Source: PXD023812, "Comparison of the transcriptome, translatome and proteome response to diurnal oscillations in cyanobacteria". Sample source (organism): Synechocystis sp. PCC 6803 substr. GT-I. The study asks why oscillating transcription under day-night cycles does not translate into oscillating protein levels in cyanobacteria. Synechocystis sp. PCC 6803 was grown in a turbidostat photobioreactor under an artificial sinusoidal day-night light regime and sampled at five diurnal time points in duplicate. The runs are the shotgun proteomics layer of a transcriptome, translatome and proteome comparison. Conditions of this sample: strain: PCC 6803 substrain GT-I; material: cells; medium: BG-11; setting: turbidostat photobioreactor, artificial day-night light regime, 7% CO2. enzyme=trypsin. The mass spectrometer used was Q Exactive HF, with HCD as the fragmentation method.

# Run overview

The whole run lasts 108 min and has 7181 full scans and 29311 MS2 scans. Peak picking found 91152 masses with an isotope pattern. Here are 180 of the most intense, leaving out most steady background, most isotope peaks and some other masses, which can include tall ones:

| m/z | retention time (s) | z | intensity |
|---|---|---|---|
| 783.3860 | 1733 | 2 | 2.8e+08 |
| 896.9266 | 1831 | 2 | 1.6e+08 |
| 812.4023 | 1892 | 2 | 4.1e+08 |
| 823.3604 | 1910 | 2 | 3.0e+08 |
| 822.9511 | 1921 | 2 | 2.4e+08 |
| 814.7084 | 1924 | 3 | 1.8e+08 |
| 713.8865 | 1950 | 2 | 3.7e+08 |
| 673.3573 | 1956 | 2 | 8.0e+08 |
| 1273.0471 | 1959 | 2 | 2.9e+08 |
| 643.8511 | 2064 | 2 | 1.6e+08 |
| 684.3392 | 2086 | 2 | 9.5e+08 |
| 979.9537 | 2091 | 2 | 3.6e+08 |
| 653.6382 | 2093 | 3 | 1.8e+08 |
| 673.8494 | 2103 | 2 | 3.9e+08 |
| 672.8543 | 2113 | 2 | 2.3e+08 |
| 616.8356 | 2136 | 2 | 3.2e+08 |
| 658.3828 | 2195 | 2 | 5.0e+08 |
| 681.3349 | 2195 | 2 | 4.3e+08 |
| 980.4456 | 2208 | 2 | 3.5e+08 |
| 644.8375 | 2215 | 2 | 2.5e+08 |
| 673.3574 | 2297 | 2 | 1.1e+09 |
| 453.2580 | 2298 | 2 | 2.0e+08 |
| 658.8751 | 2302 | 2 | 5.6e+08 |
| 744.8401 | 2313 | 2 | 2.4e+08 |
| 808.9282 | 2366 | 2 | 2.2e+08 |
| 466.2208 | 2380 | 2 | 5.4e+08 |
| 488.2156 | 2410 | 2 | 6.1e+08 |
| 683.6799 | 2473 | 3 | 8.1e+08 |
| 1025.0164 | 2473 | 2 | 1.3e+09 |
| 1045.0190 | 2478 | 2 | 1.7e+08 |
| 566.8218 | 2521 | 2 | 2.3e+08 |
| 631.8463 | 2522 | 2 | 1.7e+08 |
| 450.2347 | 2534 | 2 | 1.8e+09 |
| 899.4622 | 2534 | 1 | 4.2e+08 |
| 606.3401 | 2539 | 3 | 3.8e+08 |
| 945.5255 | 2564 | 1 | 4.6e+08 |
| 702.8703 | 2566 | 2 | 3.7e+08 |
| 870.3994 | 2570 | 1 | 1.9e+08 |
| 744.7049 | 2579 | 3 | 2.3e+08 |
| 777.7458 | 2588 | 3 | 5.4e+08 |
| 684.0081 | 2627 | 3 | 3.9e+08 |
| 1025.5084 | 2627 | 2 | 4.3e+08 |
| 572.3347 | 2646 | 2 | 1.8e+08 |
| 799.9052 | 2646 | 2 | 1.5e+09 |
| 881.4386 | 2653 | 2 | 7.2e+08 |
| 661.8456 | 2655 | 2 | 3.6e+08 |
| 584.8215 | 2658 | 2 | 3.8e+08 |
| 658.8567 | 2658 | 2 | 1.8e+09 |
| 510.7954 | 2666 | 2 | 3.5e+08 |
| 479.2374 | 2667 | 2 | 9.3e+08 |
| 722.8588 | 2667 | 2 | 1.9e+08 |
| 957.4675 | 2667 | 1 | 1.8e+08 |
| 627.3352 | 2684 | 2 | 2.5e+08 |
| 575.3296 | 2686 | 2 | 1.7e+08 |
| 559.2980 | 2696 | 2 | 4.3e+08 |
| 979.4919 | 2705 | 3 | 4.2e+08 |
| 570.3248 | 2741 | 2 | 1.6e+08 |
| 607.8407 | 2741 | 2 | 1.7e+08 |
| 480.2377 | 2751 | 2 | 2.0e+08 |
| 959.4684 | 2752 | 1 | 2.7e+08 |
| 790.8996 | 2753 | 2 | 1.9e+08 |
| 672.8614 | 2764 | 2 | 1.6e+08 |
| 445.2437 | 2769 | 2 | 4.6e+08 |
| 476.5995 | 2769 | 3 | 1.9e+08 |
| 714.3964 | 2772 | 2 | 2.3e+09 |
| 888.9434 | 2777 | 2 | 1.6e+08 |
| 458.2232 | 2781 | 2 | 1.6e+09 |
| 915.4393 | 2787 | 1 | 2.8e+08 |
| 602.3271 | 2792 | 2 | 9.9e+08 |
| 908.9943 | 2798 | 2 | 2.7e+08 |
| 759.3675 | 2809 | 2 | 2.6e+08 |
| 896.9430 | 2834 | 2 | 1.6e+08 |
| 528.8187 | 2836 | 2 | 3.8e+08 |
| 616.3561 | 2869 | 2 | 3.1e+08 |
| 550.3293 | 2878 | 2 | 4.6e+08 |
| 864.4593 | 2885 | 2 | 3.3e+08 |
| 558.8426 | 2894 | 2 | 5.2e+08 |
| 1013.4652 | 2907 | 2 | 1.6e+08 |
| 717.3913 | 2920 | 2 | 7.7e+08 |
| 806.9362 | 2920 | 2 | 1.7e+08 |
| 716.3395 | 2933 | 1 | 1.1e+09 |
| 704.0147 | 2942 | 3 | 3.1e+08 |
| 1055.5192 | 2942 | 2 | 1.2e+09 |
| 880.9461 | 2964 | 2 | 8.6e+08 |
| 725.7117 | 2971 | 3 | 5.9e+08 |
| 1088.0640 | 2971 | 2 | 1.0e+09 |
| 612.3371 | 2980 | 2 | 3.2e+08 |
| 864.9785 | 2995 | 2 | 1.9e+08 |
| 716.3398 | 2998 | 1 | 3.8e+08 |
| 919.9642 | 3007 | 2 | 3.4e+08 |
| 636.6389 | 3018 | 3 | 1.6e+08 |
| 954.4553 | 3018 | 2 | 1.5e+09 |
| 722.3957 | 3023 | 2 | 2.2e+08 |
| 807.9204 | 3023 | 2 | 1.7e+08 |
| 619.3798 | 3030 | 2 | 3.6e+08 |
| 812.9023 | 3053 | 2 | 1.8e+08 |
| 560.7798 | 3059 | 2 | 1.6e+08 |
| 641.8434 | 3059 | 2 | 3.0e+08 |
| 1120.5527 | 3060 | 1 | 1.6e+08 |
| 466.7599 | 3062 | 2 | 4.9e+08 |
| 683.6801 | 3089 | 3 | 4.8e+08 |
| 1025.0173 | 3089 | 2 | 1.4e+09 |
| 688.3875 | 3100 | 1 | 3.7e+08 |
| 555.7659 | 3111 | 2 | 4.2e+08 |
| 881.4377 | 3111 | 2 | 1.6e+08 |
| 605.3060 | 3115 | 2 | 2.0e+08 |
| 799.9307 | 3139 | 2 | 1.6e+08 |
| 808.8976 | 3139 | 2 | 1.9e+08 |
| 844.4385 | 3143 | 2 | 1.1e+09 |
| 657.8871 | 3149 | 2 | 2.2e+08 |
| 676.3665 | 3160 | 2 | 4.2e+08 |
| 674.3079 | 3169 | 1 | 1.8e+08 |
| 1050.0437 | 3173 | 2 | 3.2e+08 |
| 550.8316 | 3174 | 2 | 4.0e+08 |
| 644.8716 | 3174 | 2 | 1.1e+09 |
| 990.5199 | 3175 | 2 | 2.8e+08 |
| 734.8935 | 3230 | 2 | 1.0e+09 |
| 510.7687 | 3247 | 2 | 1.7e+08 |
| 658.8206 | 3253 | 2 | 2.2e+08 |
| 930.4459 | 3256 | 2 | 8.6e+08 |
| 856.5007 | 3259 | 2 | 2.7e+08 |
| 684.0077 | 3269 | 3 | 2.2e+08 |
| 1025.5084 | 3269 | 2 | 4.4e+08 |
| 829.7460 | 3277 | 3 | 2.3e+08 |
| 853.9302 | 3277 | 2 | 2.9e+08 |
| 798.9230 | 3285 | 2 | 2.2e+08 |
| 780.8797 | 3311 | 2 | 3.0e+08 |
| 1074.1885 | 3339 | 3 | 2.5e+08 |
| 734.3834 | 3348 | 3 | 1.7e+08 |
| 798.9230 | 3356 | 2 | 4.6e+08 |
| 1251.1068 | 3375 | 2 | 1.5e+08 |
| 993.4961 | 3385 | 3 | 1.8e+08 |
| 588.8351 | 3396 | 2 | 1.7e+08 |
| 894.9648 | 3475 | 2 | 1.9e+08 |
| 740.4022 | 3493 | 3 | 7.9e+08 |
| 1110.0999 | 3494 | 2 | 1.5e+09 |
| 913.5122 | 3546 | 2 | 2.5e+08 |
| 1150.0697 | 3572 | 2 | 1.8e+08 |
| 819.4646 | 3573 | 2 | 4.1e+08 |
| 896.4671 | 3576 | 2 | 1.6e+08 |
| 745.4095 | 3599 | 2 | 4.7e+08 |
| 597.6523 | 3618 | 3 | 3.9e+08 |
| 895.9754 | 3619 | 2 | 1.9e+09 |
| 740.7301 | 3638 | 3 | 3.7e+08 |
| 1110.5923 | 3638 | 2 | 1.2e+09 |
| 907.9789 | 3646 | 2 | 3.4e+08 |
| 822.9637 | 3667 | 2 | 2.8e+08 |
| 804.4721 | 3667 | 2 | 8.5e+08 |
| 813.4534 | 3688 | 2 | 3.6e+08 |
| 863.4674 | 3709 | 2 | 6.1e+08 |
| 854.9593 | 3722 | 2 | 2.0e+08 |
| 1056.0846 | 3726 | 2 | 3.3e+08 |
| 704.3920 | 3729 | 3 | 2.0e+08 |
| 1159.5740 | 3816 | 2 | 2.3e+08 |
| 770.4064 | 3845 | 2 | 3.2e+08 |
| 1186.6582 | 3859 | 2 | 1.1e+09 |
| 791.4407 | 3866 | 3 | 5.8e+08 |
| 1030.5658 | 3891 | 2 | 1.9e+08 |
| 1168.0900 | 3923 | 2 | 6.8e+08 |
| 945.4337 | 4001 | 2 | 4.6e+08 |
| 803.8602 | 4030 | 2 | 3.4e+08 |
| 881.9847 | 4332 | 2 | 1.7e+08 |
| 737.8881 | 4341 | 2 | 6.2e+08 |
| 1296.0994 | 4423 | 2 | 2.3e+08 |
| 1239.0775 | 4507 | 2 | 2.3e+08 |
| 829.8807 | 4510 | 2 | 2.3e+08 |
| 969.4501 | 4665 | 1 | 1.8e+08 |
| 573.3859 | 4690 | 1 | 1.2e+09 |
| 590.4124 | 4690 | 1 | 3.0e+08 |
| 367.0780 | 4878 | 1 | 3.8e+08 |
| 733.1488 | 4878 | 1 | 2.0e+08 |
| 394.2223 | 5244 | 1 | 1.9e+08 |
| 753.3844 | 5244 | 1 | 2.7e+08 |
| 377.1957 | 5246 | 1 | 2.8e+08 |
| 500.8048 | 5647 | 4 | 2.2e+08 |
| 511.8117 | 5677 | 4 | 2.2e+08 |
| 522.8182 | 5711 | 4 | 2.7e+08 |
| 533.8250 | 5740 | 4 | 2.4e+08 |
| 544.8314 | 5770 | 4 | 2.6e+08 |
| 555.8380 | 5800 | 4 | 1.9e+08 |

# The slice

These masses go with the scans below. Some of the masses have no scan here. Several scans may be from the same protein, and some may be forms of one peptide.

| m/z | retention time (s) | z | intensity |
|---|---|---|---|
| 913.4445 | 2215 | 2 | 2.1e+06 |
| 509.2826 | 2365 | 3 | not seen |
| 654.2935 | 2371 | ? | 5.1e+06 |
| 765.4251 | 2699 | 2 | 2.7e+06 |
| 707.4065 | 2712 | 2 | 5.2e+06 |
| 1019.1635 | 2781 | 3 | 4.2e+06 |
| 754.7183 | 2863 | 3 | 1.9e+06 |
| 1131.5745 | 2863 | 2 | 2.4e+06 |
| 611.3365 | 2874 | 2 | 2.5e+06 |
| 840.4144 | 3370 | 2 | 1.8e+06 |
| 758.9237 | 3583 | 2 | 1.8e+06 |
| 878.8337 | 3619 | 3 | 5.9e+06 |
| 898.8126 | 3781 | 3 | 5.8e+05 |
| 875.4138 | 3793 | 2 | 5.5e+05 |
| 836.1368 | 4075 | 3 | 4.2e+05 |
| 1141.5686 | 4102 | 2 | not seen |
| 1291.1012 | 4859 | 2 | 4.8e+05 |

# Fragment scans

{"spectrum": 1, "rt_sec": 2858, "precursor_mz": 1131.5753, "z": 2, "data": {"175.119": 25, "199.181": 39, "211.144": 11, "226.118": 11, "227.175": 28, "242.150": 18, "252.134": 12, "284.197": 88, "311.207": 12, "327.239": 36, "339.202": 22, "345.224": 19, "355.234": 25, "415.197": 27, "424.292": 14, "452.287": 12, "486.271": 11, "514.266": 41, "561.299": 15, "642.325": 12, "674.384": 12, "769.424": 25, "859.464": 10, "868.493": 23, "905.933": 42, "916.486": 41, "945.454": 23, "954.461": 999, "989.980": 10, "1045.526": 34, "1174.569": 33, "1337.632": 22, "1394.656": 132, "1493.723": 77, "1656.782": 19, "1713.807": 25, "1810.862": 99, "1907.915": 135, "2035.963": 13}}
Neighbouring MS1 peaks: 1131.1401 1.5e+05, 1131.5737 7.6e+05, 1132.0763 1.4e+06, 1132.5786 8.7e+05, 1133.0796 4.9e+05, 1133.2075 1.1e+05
Labelled peaks: y1 = 175.119 | a2 = 199.181 | int(GAP) = 226.118 | b2 = 227.175 | int(QL) = 242.150 | int(PPG) = 252.134 | b3 = 284.197 | a4 = 327.239 | int(IGAP) = 339.202 | y3 = 345.224 | b4 = 355.234 | int(PPGY) = 415.197 | a5 = 424.292 | b5 = 452.287 | int(PPGYV) = 514.266 | y5 = 561.299 | y6 = 674.384 | b8 = 769.424 | y8 = 859.464 | b9 = 868.493 | y17^2+ = 905.933 | y9 = 916.486 | y18-H2O^2+ = 945.454 | y18^2+ = 954.461 | y19^2+ = 989.980 | y10 = 1045.526 | y11 = 1174.569 | y12 = 1337.632 | y13 = 1394.656 | y14 = 1493.723 | y15 = 1656.782 | y16 = 1713.807 | y17 = 1810.862 | y18 = 1907.915 | y20 = 2035.963
Putative peptide: LIGAPPGYVGYEEGGQLSEAVR [99%]
From: Chaperone protein ClpB 1 (clpB1, P74459)

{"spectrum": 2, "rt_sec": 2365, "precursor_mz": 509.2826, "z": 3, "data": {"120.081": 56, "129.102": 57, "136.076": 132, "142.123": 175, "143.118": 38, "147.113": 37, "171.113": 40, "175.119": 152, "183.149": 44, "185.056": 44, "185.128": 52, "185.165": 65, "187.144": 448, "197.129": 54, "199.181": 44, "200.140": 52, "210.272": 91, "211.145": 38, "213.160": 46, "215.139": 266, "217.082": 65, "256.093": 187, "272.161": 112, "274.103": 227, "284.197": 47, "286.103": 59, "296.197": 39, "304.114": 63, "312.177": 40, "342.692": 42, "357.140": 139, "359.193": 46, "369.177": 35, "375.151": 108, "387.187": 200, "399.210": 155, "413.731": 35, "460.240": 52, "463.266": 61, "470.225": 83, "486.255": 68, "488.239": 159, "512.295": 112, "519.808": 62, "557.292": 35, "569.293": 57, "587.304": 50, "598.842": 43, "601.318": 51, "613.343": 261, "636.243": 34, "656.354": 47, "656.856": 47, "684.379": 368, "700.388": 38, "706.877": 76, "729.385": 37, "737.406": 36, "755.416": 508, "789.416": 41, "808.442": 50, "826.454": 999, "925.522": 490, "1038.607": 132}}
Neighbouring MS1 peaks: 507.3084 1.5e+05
Labelled peaks: int(VA-CO) = 143.118 | int(VA) = 171.113 | y1 = 175.119 | int(AL) = 185.128 | int(LV-CO) = 185.165 | a2 = 187.144 | b2-H2O = 197.129 | int(LV) = 213.160 | b2 = 215.139 | int(TD) = 217.082 | int(DSA-H2O) = 256.093 | int(SAL) = 272.161 | int(DSA) = 274.103 | int(ALV) = 284.197 | int(TDS-H2O) = 286.103 | int(TDS) = 304.114 | y2 = 312.177 | y6^2+ = 342.692 | int(TDSA) = 375.151 | int(DSAL) = 387.187 | y3 = 399.210 | y8^2+ = 413.731 | a5 = 460.240 | y9^2+ = 463.266 | b5-H2O = 470.225 | b5 = 488.239 | y4 = 512.295 | y10^2+ = 519.808 | y12^2+ = 598.842 | b6 = 601.318 | y5 = 613.343 | y13^2+ = 656.354 | y13^2+ M+1 = 656.856 | y6 = 684.379 | b7 = 700.388 | y14^2+ = 706.877 | y7-H2O = 737.406 | y7 = 755.416 | y8-H2O = 808.442 | y8 = 826.454 | y9 = 925.522 | y10 = 1038.607
Putative peptide: ITDSALVAAATLSHR [99%]
From: Chaperone protein ClpB 1 (clpB1, P74459)

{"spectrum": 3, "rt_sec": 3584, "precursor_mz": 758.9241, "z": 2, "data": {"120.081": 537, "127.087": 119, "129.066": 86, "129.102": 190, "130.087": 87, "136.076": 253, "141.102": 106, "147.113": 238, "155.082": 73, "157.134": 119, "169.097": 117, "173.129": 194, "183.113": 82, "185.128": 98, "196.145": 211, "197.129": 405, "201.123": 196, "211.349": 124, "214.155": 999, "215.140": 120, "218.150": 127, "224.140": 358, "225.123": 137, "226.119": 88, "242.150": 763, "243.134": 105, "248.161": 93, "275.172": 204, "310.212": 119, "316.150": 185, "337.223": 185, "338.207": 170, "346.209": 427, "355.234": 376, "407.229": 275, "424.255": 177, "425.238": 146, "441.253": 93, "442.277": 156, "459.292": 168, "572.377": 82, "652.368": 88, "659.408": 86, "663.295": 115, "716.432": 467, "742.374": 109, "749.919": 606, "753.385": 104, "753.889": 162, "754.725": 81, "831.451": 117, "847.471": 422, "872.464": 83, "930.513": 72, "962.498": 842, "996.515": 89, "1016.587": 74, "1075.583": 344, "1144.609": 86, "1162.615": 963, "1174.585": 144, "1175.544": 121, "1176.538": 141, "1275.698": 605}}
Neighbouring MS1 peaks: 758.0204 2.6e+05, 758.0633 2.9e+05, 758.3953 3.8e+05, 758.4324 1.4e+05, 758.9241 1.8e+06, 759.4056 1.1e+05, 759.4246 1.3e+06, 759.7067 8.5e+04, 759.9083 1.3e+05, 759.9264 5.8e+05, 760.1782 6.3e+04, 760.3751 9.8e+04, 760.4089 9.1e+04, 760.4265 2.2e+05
Labelled peaks: int(AG) = 129.066 | y1-H2O = 129.102 | y1-NH3 = 130.087 | y1 = 147.113 | int(IA-CO) = 157.134 | int(IA) = 185.128 | y2-NH3 = 201.123 | a2 = 214.155 | y2 = 218.150 | b2-H2O = 224.140 | b2-NH3 = 225.123 | b2 = 242.150 | y3 = 275.172 | int(SLD) = 316.150 | b3-H2O = 337.223 | b3-NH3 = 338.207 | y4 = 346.209 | b3 = 355.234 | b4-H2O = 424.255 | b4-NH3 = 425.238 | y5 = 459.292 | y6 = 572.377 | b6-H2O = 652.368 | y7 = 659.408 | y8 = 716.432 | parent-H2O^2+ = 749.919 | y9 = 847.471 | y10 = 962.498 | y11 = 1075.583 | y12-H2O = 1144.609 | y12 = 1162.615 | y13 = 1275.698
Putative peptide: QLISLDMGSLIAGAK [99%]
From: Chaperone protein ClpB 1 (clpB1, P74459)

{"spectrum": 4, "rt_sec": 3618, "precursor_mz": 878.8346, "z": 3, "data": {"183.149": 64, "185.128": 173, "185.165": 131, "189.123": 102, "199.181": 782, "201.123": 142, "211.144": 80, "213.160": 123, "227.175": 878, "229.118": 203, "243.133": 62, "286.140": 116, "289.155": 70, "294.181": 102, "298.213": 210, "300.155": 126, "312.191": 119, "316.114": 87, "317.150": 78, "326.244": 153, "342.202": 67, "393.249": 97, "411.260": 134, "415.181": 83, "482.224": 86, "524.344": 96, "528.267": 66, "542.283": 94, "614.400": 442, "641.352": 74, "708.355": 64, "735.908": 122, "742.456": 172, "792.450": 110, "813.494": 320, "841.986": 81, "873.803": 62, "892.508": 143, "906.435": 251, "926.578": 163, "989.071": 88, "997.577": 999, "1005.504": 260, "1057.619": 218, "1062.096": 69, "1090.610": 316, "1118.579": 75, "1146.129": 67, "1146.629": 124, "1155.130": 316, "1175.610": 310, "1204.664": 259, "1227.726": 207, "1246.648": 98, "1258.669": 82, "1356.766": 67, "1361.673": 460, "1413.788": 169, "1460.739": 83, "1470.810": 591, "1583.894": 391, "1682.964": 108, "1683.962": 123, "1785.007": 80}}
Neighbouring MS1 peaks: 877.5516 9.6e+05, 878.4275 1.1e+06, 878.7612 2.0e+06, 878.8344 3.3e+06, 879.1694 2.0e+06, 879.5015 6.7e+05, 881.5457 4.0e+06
Labelled peaks: int(PL-CO) = 183.149 | int(IA) = 185.128 | int(LV-CO) = 185.165 | a2 = 199.181 | int(TV) = 201.123 | int(PL) = 211.144 | int(LV) = 213.160 | b2 = 227.175 | int(VE) = 229.118 | int(VEG) = 286.140 | int(PLT-H2O) = 294.181 | int(EGL) = 300.155 | int(PLT) = 312.191 | int(EGE) = 316.114 | b3 = 326.244 | int(LVE) = 342.202 | int(PLTV) = 411.260 | int(VEGE) = 415.181 | int(PLTVL) = 524.344 | y5 = 614.400 | b6 = 641.352 | y14^2+ = 735.908 | y6 = 742.456 | y15^2+ = 792.450 | y7 = 813.494 | y16^2+ = 841.986 | y17^2+ = 892.508 | y8 = 926.578 | y19-NH3^2+ = 989.071 | y19^2+ = 997.577 | y9 = 1057.619 | y20^2+ = 1062.096 | y21^2+ = 1090.610 | y22-H2O^2+ = 1146.129 | y22-H2O^2+ M+1 = 1146.629 | y22^2+ = 1155.130 | y23^2+ = 1204.664 | y11 = 1227.726 | y12 = 1356.766 | y13 = 1413.788 | y14 = 1470.810 | y15 = 1583.894 | y16 = 1682.964 | y16 M+1 = 1683.962
Putative peptide: LLVEGEPLTVLGGEGLMIAQPITRK [99%]
From: Sll0749 protein (sll0749, Q55631)

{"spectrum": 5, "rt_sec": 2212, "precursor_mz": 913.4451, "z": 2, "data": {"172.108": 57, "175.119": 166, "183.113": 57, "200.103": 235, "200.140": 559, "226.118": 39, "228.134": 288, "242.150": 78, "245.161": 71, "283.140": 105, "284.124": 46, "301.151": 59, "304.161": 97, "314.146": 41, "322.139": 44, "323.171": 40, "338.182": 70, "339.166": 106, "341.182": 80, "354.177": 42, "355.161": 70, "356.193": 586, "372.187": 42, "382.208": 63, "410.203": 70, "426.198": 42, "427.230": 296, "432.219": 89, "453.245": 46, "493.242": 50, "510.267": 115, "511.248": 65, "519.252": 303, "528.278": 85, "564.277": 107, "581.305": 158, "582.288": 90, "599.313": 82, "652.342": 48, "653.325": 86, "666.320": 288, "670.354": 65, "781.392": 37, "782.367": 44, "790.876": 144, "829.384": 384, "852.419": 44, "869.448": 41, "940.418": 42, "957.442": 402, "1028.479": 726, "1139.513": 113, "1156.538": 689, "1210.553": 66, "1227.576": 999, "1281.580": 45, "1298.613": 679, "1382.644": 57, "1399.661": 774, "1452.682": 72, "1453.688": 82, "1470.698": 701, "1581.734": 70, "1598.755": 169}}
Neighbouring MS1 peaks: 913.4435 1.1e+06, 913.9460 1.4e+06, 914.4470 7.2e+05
Labelled peaks: int(QA-CO) = 172.108 | y1 = 175.119 | int(QA) = 200.103 | a2 = 200.140 | b2 = 228.134 | int(LQ) = 242.150 | int(QAT-H2O) = 283.140 | int(QAT) = 301.151 | y2 = 304.161 | b3-H2O = 338.182 | b3-NH3 = 339.166 | b3 = 356.193 | int(QATA) = 372.187 | b4-NH3 = 410.203 | b4 = 427.230 | y3 = 432.219 | b5-H2O = 510.267 | b5-NH3 = 511.248 | y4 = 519.252 | b5 = 528.278 | b6-H2O = 581.305 | b6-NH3 = 582.288 | b6 = 599.313 | b7-H2O = 652.342 | b7-NH3 = 653.325 | y5 = 666.320 | b7 = 670.354 | y14-H2O^2+ = 790.876 | y6 = 829.384 | b9-NH3 = 852.419 | b9 = 869.448 | y7-NH3 = 940.418 | y7 = 957.442 | y8 = 1028.479 | y9-NH3 = 1139.513 | y9 = 1156.538 | y10-NH3 = 1210.553 | y10 = 1227.576 | y11-NH3 = 1281.580 | y11 = 1298.613 | y12-NH3 = 1382.644 | y12 = 1399.661 | y13-H2O = 1452.682 | y13-H2O M+1 = 1453.688 | y13 = 1470.698 | y14-NH3 = 1581.734 | y14 = 1598.755
Putative peptide: NLQATAAQAQYFSQER [99%]
From: Slr0250 protein (slr0250, P72709)

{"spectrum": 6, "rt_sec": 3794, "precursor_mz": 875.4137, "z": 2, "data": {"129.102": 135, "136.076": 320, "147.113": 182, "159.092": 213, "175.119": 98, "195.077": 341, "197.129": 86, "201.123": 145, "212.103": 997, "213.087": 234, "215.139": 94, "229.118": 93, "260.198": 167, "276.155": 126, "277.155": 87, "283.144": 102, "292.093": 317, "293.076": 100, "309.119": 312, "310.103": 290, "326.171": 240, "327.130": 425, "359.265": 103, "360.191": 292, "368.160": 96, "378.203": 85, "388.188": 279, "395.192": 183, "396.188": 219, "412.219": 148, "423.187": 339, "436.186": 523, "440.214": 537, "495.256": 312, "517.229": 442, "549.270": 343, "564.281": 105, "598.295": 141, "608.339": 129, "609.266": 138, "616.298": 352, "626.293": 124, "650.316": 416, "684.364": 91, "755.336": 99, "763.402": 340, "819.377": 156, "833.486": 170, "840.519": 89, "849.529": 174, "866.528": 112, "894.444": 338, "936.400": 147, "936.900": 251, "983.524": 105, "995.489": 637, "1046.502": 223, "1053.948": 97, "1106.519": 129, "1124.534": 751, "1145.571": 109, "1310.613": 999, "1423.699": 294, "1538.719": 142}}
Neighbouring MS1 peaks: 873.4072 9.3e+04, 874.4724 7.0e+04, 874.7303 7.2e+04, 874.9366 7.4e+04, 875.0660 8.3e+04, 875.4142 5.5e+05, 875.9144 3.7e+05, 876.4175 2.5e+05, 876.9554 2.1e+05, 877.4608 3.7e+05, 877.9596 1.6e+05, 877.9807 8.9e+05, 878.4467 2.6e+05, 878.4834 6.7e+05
Labelled peaks: y1-H2O = 129.102 | y1 = 147.113 | imm W = 159.092 | b2-NH3 = 195.077 | int(LT-H2O) = 197.129 | int(DL-CO) = 201.123 | b2 = 212.103 | int(PD) = 213.087 | int(LT) = 215.139 | int(DL) = 229.118 | y2 = 276.155 | b3-H2O = 309.119 | b3-NH3 = 310.103 | int(PDL) = 326.171 | b3 = 327.130 | a4 = 412.219 | b4-NH3 = 423.187 | y3 = 436.186 | b4 = 440.214 | y4 = 549.270 | a5 = 598.295 | b5-NH3 = 609.266 | b5 = 626.293 | y5 = 650.316 | b6 = 755.336 | y6 = 763.402 | y7 = 894.444 | y8 = 995.489 | y9-H2O = 1106.519 | y9 = 1124.534 | y10 = 1310.613 | y11 = 1423.699 | y12 = 1538.719
Putative peptide: NPDLWETMLTLC[Carbamidomethyl]EK [99%]
From: Ribonuclease HI (rnhA, Q55801)

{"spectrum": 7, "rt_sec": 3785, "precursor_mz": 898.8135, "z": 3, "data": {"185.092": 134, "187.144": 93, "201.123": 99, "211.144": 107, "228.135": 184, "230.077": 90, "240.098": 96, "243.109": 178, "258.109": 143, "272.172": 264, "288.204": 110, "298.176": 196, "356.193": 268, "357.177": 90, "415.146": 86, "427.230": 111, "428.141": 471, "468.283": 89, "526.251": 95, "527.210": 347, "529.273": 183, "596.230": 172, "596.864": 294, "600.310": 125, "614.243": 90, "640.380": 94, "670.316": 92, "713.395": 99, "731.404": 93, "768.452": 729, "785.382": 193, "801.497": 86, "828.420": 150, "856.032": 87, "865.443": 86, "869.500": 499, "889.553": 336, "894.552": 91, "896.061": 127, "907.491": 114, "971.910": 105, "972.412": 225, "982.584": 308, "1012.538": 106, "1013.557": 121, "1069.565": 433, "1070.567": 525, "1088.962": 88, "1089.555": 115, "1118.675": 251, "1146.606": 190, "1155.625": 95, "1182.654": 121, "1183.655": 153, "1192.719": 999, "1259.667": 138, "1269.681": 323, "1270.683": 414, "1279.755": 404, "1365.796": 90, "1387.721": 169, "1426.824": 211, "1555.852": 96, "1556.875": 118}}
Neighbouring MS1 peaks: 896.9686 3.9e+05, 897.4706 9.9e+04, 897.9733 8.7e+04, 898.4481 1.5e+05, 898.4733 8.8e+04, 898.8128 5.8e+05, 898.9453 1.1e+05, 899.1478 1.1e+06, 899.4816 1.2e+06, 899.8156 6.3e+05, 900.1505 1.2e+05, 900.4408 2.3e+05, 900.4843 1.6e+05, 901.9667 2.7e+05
Labelled peaks: b2 = 228.135 | y2 = 288.204 | int(SPL) = 298.176 | b3 = 356.193 | int(QDL) = 357.177 | b4 = 427.230 | y10^2+ = 596.864 | y11^2+ = 640.380 | b6 = 670.316 | y6 = 768.452 | b8-NH3 = 865.443 | y7 = 869.500 | y8 = 982.584 | y18^2+ = 1070.567 | y10 = 1192.719 | y11 = 1279.755 | y12 = 1426.824 | y13 = 1555.852
Putative peptide: LNQAQDLVEQEFSPLLTPHFVLR [99%]
From: Slr0023 protein (slr0023, Q55441)

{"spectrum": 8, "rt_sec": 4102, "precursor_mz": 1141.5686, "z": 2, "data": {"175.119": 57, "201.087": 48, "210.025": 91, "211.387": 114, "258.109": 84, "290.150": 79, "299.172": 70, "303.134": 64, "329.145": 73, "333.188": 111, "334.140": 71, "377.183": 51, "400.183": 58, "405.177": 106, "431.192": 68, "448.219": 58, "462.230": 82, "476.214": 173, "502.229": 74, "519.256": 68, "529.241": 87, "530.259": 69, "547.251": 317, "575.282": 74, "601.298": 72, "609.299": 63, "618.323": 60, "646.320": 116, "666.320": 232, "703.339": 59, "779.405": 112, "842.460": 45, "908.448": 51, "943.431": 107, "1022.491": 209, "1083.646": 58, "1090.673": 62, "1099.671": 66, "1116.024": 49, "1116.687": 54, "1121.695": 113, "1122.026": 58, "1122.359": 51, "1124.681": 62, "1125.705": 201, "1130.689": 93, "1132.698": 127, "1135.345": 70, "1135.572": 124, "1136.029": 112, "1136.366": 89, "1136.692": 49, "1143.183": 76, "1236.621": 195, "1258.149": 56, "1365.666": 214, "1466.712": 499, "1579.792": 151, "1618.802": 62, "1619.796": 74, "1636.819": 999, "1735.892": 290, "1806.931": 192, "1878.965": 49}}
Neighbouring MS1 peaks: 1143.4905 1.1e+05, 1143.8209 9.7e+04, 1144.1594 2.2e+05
Labelled peaks: y1 = 175.119 | b3 = 258.109 | int(FAA) = 290.150 | int(AAVG) = 299.172 | y3 = 333.188 | int(GEF) = 334.140 | a4 = 377.183 | b4 = 405.177 | a5 = 448.219 | y4 = 462.230 | b5 = 476.214 | a6 = 519.256 | b6-H2O = 529.241 | b6 = 547.251 | y5 = 609.299 | a7 = 618.323 | b7 = 646.320 | y6 = 666.320 | b8 = 703.339 | y7 = 779.405 | y8 = 908.448 | y9 = 1022.491 | y10 = 1135.572 | y11 = 1236.621 | y12 = 1365.666 | y13 = 1466.712 | y14 = 1579.792 | y15-H2O = 1618.802 | y15-NH3 = 1619.796 | y15 = 1636.819 | y16 = 1735.892 | y17 = 1806.931
Putative peptide: AGEFAAVGLTETLNELGFETGR [99%]
From: tRNA uridine 5-carboxymethylaminomethyl modification enzyme MnmG (mnmG, Q55694)

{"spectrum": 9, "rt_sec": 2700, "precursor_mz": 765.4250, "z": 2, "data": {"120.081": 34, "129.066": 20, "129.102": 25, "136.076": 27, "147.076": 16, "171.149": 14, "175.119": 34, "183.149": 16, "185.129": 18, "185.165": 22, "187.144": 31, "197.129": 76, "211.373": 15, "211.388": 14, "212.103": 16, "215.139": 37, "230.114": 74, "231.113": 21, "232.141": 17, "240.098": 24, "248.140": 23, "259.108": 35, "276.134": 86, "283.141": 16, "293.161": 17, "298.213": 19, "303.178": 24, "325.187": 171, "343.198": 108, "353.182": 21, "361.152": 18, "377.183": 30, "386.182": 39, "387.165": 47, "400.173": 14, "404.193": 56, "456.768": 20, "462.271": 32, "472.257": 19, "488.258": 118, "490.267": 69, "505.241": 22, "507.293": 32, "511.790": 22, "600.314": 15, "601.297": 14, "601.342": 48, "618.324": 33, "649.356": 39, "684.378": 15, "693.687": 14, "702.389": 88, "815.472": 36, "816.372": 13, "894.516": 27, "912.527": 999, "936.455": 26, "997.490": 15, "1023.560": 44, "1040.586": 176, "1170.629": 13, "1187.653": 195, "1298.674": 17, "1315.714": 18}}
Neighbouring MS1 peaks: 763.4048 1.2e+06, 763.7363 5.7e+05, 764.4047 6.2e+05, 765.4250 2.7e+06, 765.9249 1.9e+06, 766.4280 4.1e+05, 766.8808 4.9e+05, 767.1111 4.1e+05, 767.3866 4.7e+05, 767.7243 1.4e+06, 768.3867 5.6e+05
Labelled peaks: imm F = 120.081 | int(AG) = 129.066 | y1 = 175.119 | a2 = 187.144 | b2-H2O = 197.129 | int(TQ-H2O) = 212.103 | b2 = 215.139 | int(TQ) = 230.114 | y2 = 232.141 | int(QF-CO) = 248.140 | int(QF) = 276.134 | y3 = 303.178 | b3-H2O = 325.187 | b3 = 343.198 | int(TQF) = 377.183 | int(QFQ) = 404.193 | y9^2+ = 456.768 | a4 = 462.271 | b4-H2O = 472.257 | y5 = 488.258 | b4 = 490.267 | int(TQFQ) = 505.241 | y10-H2O^2+ = 511.790 | b5-H2O = 600.314 | b5-NH3 = 601.297 | y6 = 601.342 | b5 = 618.324 | y12-H2O^2+ = 649.356 | y7-H2O = 684.378 | y7 = 702.389 | y8 = 815.472 | y9-H2O = 894.516 | y9 = 912.527 | y10-NH3 = 1023.560 | y10 = 1040.586 | y11-NH3 = 1170.629 | y11 = 1187.653 | y12 = 1315.714
Putative peptide: LTQFQPLTIGQAGR [99%]
From: tRNA uridine 5-carboxymethylaminomethyl modification enzyme MnmG (mnmG, Q55694)

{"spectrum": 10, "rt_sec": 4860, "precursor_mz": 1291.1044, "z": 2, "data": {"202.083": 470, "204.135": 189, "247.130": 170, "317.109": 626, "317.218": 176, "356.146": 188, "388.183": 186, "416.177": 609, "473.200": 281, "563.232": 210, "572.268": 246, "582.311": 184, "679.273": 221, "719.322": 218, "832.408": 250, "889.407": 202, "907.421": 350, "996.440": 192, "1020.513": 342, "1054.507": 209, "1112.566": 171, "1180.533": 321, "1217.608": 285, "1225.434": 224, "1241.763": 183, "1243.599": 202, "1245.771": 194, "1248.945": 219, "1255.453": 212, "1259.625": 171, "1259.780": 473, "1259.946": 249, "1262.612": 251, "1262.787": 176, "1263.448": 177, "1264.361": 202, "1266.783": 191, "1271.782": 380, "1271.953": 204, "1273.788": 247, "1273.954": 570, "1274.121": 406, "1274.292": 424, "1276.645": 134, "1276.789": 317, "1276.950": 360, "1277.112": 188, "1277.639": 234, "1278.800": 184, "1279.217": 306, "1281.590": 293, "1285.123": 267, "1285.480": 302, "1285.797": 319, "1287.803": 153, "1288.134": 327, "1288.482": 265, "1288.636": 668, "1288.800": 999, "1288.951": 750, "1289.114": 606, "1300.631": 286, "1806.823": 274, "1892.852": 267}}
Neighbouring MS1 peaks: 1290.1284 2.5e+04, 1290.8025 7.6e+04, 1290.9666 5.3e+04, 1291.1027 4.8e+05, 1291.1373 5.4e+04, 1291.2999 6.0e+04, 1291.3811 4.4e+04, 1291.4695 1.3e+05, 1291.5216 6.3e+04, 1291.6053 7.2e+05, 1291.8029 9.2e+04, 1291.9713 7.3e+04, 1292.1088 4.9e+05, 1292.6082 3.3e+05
Labelled peaks: y2 = 247.130 | y5 = 563.232 | b6-H2O = 679.273 | y7 = 719.322 | y8 = 832.408 | b8-H2O = 889.407 | b8 = 907.421 | b9 = 1020.513 | b10 = 1180.533 | b11 = 1281.590 | y12 = 1300.631
Putative peptide: EFGFESPILC[Carbamidomethyl]TPEELLGVNSDVE [90%]
From: Slr1383 protein (slr1383, P73165)

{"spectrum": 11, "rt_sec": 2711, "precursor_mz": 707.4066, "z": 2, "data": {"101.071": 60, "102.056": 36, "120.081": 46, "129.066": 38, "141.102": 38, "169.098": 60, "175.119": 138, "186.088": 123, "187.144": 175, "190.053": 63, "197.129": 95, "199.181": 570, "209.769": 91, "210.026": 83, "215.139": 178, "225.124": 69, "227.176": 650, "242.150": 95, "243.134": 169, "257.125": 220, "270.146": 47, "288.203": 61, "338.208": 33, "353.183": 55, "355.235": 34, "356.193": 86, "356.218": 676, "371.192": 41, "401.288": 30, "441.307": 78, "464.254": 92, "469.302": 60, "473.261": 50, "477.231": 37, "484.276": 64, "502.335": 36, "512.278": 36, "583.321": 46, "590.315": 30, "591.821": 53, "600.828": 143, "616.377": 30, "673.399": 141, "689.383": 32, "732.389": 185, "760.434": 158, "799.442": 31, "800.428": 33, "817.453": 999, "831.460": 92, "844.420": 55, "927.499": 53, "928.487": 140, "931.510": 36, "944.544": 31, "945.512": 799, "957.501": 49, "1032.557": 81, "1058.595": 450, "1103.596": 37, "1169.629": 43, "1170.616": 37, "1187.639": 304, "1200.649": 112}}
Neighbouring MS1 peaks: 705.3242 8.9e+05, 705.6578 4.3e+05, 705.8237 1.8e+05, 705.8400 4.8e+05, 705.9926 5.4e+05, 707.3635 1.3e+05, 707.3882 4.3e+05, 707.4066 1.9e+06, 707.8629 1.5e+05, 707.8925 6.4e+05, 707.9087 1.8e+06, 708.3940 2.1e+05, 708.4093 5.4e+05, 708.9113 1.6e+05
Labelled peaks: imm Q = 101.071 | imm E = 102.056 | y1 = 175.119 | int(QG) = 186.088 | int(TL-CO) = 187.144 | int(TL-H2O) = 197.129 | a2 = 199.181 | int(TL) = 215.139 | int(LE-H2O) = 225.124 | b2 = 227.176 | int(IQ) = 242.150 | int(LE) = 243.134 | y2 = 288.203 | b3-H2O = 338.208 | int(EIQ-H2O) = 353.183 | b3 = 356.218 | int(EIQ) = 371.192 | y3 = 401.288 | a4 = 441.307 | y9-H2O^2+ = 464.254 | b4 = 469.302 | y9^2+ = 473.261 | int(LEIQ) = 484.276 | y4 = 502.335 | y5 = 616.377 | y6 = 673.399 | y7 = 760.434 | y8-H2O = 799.442 | y8-NH3 = 800.428 | y8 = 817.453 | y9-H2O = 927.499 | y9-NH3 = 928.487 | y9 = 945.512 | y10 = 1058.595 | y11-H2O = 1169.629 | y11-NH3 = 1170.616 | y11 = 1187.639
Putative peptide: LLEIQGSGNTLLR [99%]
From: Chaperone protein ClpB 1 (clpB1, P74459)

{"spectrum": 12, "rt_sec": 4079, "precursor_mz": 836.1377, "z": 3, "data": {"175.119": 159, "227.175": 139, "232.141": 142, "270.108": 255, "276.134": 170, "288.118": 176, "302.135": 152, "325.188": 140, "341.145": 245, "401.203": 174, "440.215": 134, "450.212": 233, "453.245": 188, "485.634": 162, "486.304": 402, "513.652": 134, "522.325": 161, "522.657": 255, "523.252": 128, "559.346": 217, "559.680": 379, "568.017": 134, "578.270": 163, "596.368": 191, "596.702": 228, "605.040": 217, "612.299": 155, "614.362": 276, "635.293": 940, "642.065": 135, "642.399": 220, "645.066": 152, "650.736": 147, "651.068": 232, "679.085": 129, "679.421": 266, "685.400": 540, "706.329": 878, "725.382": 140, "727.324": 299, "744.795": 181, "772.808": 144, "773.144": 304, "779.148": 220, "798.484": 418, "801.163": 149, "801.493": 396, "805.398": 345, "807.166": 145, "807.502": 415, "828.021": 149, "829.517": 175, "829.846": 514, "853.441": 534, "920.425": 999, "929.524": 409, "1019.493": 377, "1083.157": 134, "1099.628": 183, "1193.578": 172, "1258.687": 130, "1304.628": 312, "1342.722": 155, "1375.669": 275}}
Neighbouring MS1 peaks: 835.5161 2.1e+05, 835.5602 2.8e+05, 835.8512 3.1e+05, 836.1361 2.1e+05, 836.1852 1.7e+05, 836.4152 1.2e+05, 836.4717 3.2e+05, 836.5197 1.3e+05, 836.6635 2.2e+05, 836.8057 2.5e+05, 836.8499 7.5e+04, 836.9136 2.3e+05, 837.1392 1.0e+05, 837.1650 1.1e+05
Relative to scan 4, this peptide measures about 128.09 Da lighter. Recurring here: that scan's b2. Shifted by that mass: that scan's y5 to 486.304 (y4 here), y6 to 614.362 (y5 here), y7 to 685.400 (y6 here), y8 to 798.484 (y7 here), y9 to 929.524 (y8 here).
Labelled peaks: y1 = 175.119 | b2 = 227.175 | y4 = 486.304 | y5 = 614.362 | y6 = 685.400 | y7 = 798.484 | y8 = 929.524 | y10 = 1099.628 | y13 = 1342.722
Putative peptide: LLVEGEPLTVLGGEGLMIAQPITR [90%]
From: Sll0749 protein (sll0749, Q55631)

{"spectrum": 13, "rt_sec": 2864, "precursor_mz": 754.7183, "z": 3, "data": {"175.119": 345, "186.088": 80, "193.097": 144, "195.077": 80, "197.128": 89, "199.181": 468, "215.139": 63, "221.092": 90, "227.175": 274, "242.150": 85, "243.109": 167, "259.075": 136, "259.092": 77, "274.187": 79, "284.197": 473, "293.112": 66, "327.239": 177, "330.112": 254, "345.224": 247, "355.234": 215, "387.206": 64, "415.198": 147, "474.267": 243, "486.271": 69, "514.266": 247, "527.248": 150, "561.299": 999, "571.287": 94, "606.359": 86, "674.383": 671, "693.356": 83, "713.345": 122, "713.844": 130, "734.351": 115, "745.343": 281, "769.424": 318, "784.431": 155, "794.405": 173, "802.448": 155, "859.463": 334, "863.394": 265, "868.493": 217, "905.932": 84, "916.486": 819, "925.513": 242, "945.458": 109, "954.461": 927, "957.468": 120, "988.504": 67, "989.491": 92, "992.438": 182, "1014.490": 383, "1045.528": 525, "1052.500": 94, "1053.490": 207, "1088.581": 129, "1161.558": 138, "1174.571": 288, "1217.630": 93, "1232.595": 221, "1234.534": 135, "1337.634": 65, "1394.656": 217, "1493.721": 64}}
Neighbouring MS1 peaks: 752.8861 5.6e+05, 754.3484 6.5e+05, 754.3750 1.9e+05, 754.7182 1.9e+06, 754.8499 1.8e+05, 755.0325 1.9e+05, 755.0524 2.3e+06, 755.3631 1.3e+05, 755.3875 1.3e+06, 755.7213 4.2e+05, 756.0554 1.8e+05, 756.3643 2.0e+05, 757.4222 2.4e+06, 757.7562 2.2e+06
Same neutral mass as scan 1, at another charge and at about the same time. The peaks in common include scan 1's y9, y10, y11, y12, y13, y14, y17^2+ and y18^2+.
Labelled peaks: y1 = 175.119 | int(GQ) = 186.088 | int(GY-CO) = 193.097 | a2 = 199.181 | int(GY) = 221.092 | b2 = 227.175 | int(QL) = 242.150 | int(GGQ) = 243.109 | int(EE) = 259.092 | y2 = 274.187 | b3 = 284.197 | int(YE) = 293.112 | a4 = 327.239 | y3 = 345.224 | b4 = 355.234 | int(PPGY) = 415.198 | y4 = 474.267 | y10-H2O^2+ = 514.266 | y5 = 561.299 | int(PPGYVG) = 571.287 | b7 = 606.359 | y6 = 674.383 | b8 = 769.424 | y7-H2O = 784.431 | y7 = 802.448 | y8 = 859.463 | b9 = 868.493 | y17^2+ = 905.932 | y9 = 916.486 | b10 = 925.513 | y18-H2O^2+ = 945.458 | y18^2+ = 954.461 | y10 = 1045.528 | b11 = 1088.581 | y11 = 1174.571 | b12 = 1217.630 | y12 = 1337.634 | y13 = 1394.656 | y14 = 1493.721
Putative peptide: LIGAPPGYVGYEEGGQLSEAVR [99%]
From: Chaperone protein ClpB 1 (clpB1, P74459)

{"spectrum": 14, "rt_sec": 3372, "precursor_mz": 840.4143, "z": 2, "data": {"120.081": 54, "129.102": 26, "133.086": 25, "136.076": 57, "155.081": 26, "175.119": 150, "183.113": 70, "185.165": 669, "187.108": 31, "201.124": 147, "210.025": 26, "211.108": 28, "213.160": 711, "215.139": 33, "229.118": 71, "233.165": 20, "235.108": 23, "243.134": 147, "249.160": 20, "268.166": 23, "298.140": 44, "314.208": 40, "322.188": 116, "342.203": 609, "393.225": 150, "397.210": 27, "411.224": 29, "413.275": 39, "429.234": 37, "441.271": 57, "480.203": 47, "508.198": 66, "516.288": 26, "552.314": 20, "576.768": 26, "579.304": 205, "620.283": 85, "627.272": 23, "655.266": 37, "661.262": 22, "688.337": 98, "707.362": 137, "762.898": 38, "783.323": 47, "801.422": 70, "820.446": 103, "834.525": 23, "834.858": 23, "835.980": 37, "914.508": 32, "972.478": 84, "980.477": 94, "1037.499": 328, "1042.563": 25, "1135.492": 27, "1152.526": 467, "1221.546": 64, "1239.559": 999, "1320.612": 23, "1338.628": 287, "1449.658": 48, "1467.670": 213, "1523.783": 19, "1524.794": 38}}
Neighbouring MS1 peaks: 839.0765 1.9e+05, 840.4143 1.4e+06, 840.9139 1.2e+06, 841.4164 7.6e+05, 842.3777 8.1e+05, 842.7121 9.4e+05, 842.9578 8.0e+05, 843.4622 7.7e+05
Labelled peaks: imm F = 120.081 | y1 = 175.119 | a2 = 185.165 | int(VS) = 187.108 | int(EV-CO) = 201.124 | int(EV-H2O) = 211.108 | b2 = 213.160 | int(LE-CO) = 215.139 | int(EV) = 229.118 | int(LE) = 243.134 | a3 = 314.208 | y2 = 322.188 | b3 = 342.203 | y3 = 393.225 | a4 = 413.275 | int(LEVS) = 429.234 | b4 = 441.271 | y9^2+ = 576.768 | y4 = 579.304 | y10^2+ = 620.283 | y5 = 707.362 | y6 = 820.446 | y7 = 980.477 | y8 = 1037.499 | y9-NH3 = 1135.492 | y9 = 1152.526 | y10-H2O = 1221.546 | y10 = 1239.559 | y11-H2O = 1320.612 | y11 = 1338.628 | y12-H2O = 1449.658 | y12 = 1467.670
Putative peptide: VLEVSN[Deamidated]GC[Carbamidomethyl]LQWAFR [99%]
From: Slr0023 protein (slr0023, Q55441)

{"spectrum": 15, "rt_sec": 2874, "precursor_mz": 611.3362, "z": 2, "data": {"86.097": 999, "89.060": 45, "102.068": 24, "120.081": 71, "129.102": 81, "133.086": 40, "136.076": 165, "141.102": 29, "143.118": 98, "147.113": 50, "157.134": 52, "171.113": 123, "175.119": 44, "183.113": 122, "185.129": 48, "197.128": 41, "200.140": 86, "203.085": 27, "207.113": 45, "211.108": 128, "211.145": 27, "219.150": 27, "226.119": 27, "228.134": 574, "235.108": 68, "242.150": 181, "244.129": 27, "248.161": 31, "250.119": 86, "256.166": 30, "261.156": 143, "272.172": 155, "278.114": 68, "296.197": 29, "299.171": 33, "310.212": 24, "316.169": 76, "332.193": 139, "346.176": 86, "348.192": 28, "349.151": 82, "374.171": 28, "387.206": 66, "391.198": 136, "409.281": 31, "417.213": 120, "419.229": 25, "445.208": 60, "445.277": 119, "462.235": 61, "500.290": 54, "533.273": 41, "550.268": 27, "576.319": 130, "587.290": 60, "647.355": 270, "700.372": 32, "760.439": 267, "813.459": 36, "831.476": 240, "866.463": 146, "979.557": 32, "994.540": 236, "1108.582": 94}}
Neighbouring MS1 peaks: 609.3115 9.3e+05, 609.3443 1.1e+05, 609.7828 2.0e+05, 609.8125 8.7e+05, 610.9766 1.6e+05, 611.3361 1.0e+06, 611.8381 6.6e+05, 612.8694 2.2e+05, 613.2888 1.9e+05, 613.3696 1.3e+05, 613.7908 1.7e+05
Labelled peaks: imm L/I = 86.097 | y1-H2O = 129.102 | imm Y = 136.076 | y1 = 147.113 | int(AL-CO) = 157.134 | int(AL) = 185.129 | a2 = 200.140 | int(AM) = 203.085 | int(YA-CO) = 207.113 | b2-NH3 = 211.108 | b2 = 228.134 | int(YA) = 235.108 | y2-NH3 = 244.129 | int(NY-CO) = 250.119 | int(ALA) = 256.166 | y2 = 261.156 | int(NY) = 278.114 | int(LAN) = 299.171 | int(LAM) = 316.169 | y3 = 332.193 | int(YAL) = 348.192 | int(NYA) = 349.151 | b3-NH3 = 374.171 | int(ALAM) = 387.206 | b3 = 391.198 | int(YALA) = 419.229 | b4-NH3 = 445.208 | y4 = 445.277 | b4 = 462.235 | y5 = 576.319 | y6 = 647.355 | y7 = 760.439 | y8 = 831.476 | y9 = 994.540 | y10 = 1108.582
Putative peptide: INYALAMLANK [99%]
From: Sll1979 protein (sll1979, P73921)

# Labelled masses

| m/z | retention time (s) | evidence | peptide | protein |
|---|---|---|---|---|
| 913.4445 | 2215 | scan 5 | NLQATAAQAQYFSQER | Slr0250 protein (P72709) |
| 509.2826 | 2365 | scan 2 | ITDSALVAAATLSHR | clpB1 |
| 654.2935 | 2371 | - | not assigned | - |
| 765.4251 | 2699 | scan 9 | LTQFQPLTIGQAGR | mnmG |
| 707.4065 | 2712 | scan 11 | LLEIQGSGNTLLR | clpB1 |
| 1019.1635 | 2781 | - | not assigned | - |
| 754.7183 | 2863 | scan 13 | LIGAPPGYVGYEEGGQLSEAVR | clpB1 |
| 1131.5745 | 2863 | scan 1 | LIGAPPGYVGYEEGGQLSEAVR | clpB1 |
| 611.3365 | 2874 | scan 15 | INYALAMLANK | Sll1979 protein (P73921) |
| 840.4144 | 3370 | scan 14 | VLEVSN[Deamidated]GC[Carbamidomethyl]LQWAFR | Slr0023 protein (Q55441) |
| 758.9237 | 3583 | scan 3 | QLISLDMGSLIAGAK | clpB1 |
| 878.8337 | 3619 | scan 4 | LLVEGEPLTVLGGEGLMIAQPITRK | Sll0749 protein (Q55631) |
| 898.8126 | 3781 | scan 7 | LNQAQDLVEQEFSPLLTPHFVLR | Slr0023 protein (Q55441) |
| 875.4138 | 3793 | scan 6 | NPDLWETMLTLC[Carbamidomethyl]EK | rnhA |
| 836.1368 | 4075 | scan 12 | LLVEGEPLTVLGGEGLMIAQPITR | Sll0749 protein (Q55631) |
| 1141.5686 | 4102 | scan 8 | AGEFAAVGLTETLNELGFETGR | mnmG |
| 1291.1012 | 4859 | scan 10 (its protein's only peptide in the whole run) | EFGFESPILC[Carbamidomethyl]TPEELLGVNSDVE | Slr1383 protein (P73165) (rests on one peptide) |

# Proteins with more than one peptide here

- Scans 1, 2, 3, 11 and 13: 4 peptides of Chaperone protein ClpB 1 (clpB1, P74459). These scans cover residues 238-252, 369-383, 531-543 and 661-682 of its 898 residues.
- Scans 4 and 12: 2 peptides of Sll0749 protein (sll0749, Q55631). These scans cover residues 164-188 of its 199 residues.
- Scans 7 and 14: 2 peptides of Slr0023 protein (slr0023, Q55441). These scans cover residues 71-84 and 168-190 of its 204 residues.
- Scans 8 and 9: 2 peptides of tRNA uridine 5-carboxymethylaminomethyl modification enzyme MnmG (mnmG, Q55694). These scans cover residues 182-203 and 596-609 of its 635 residues.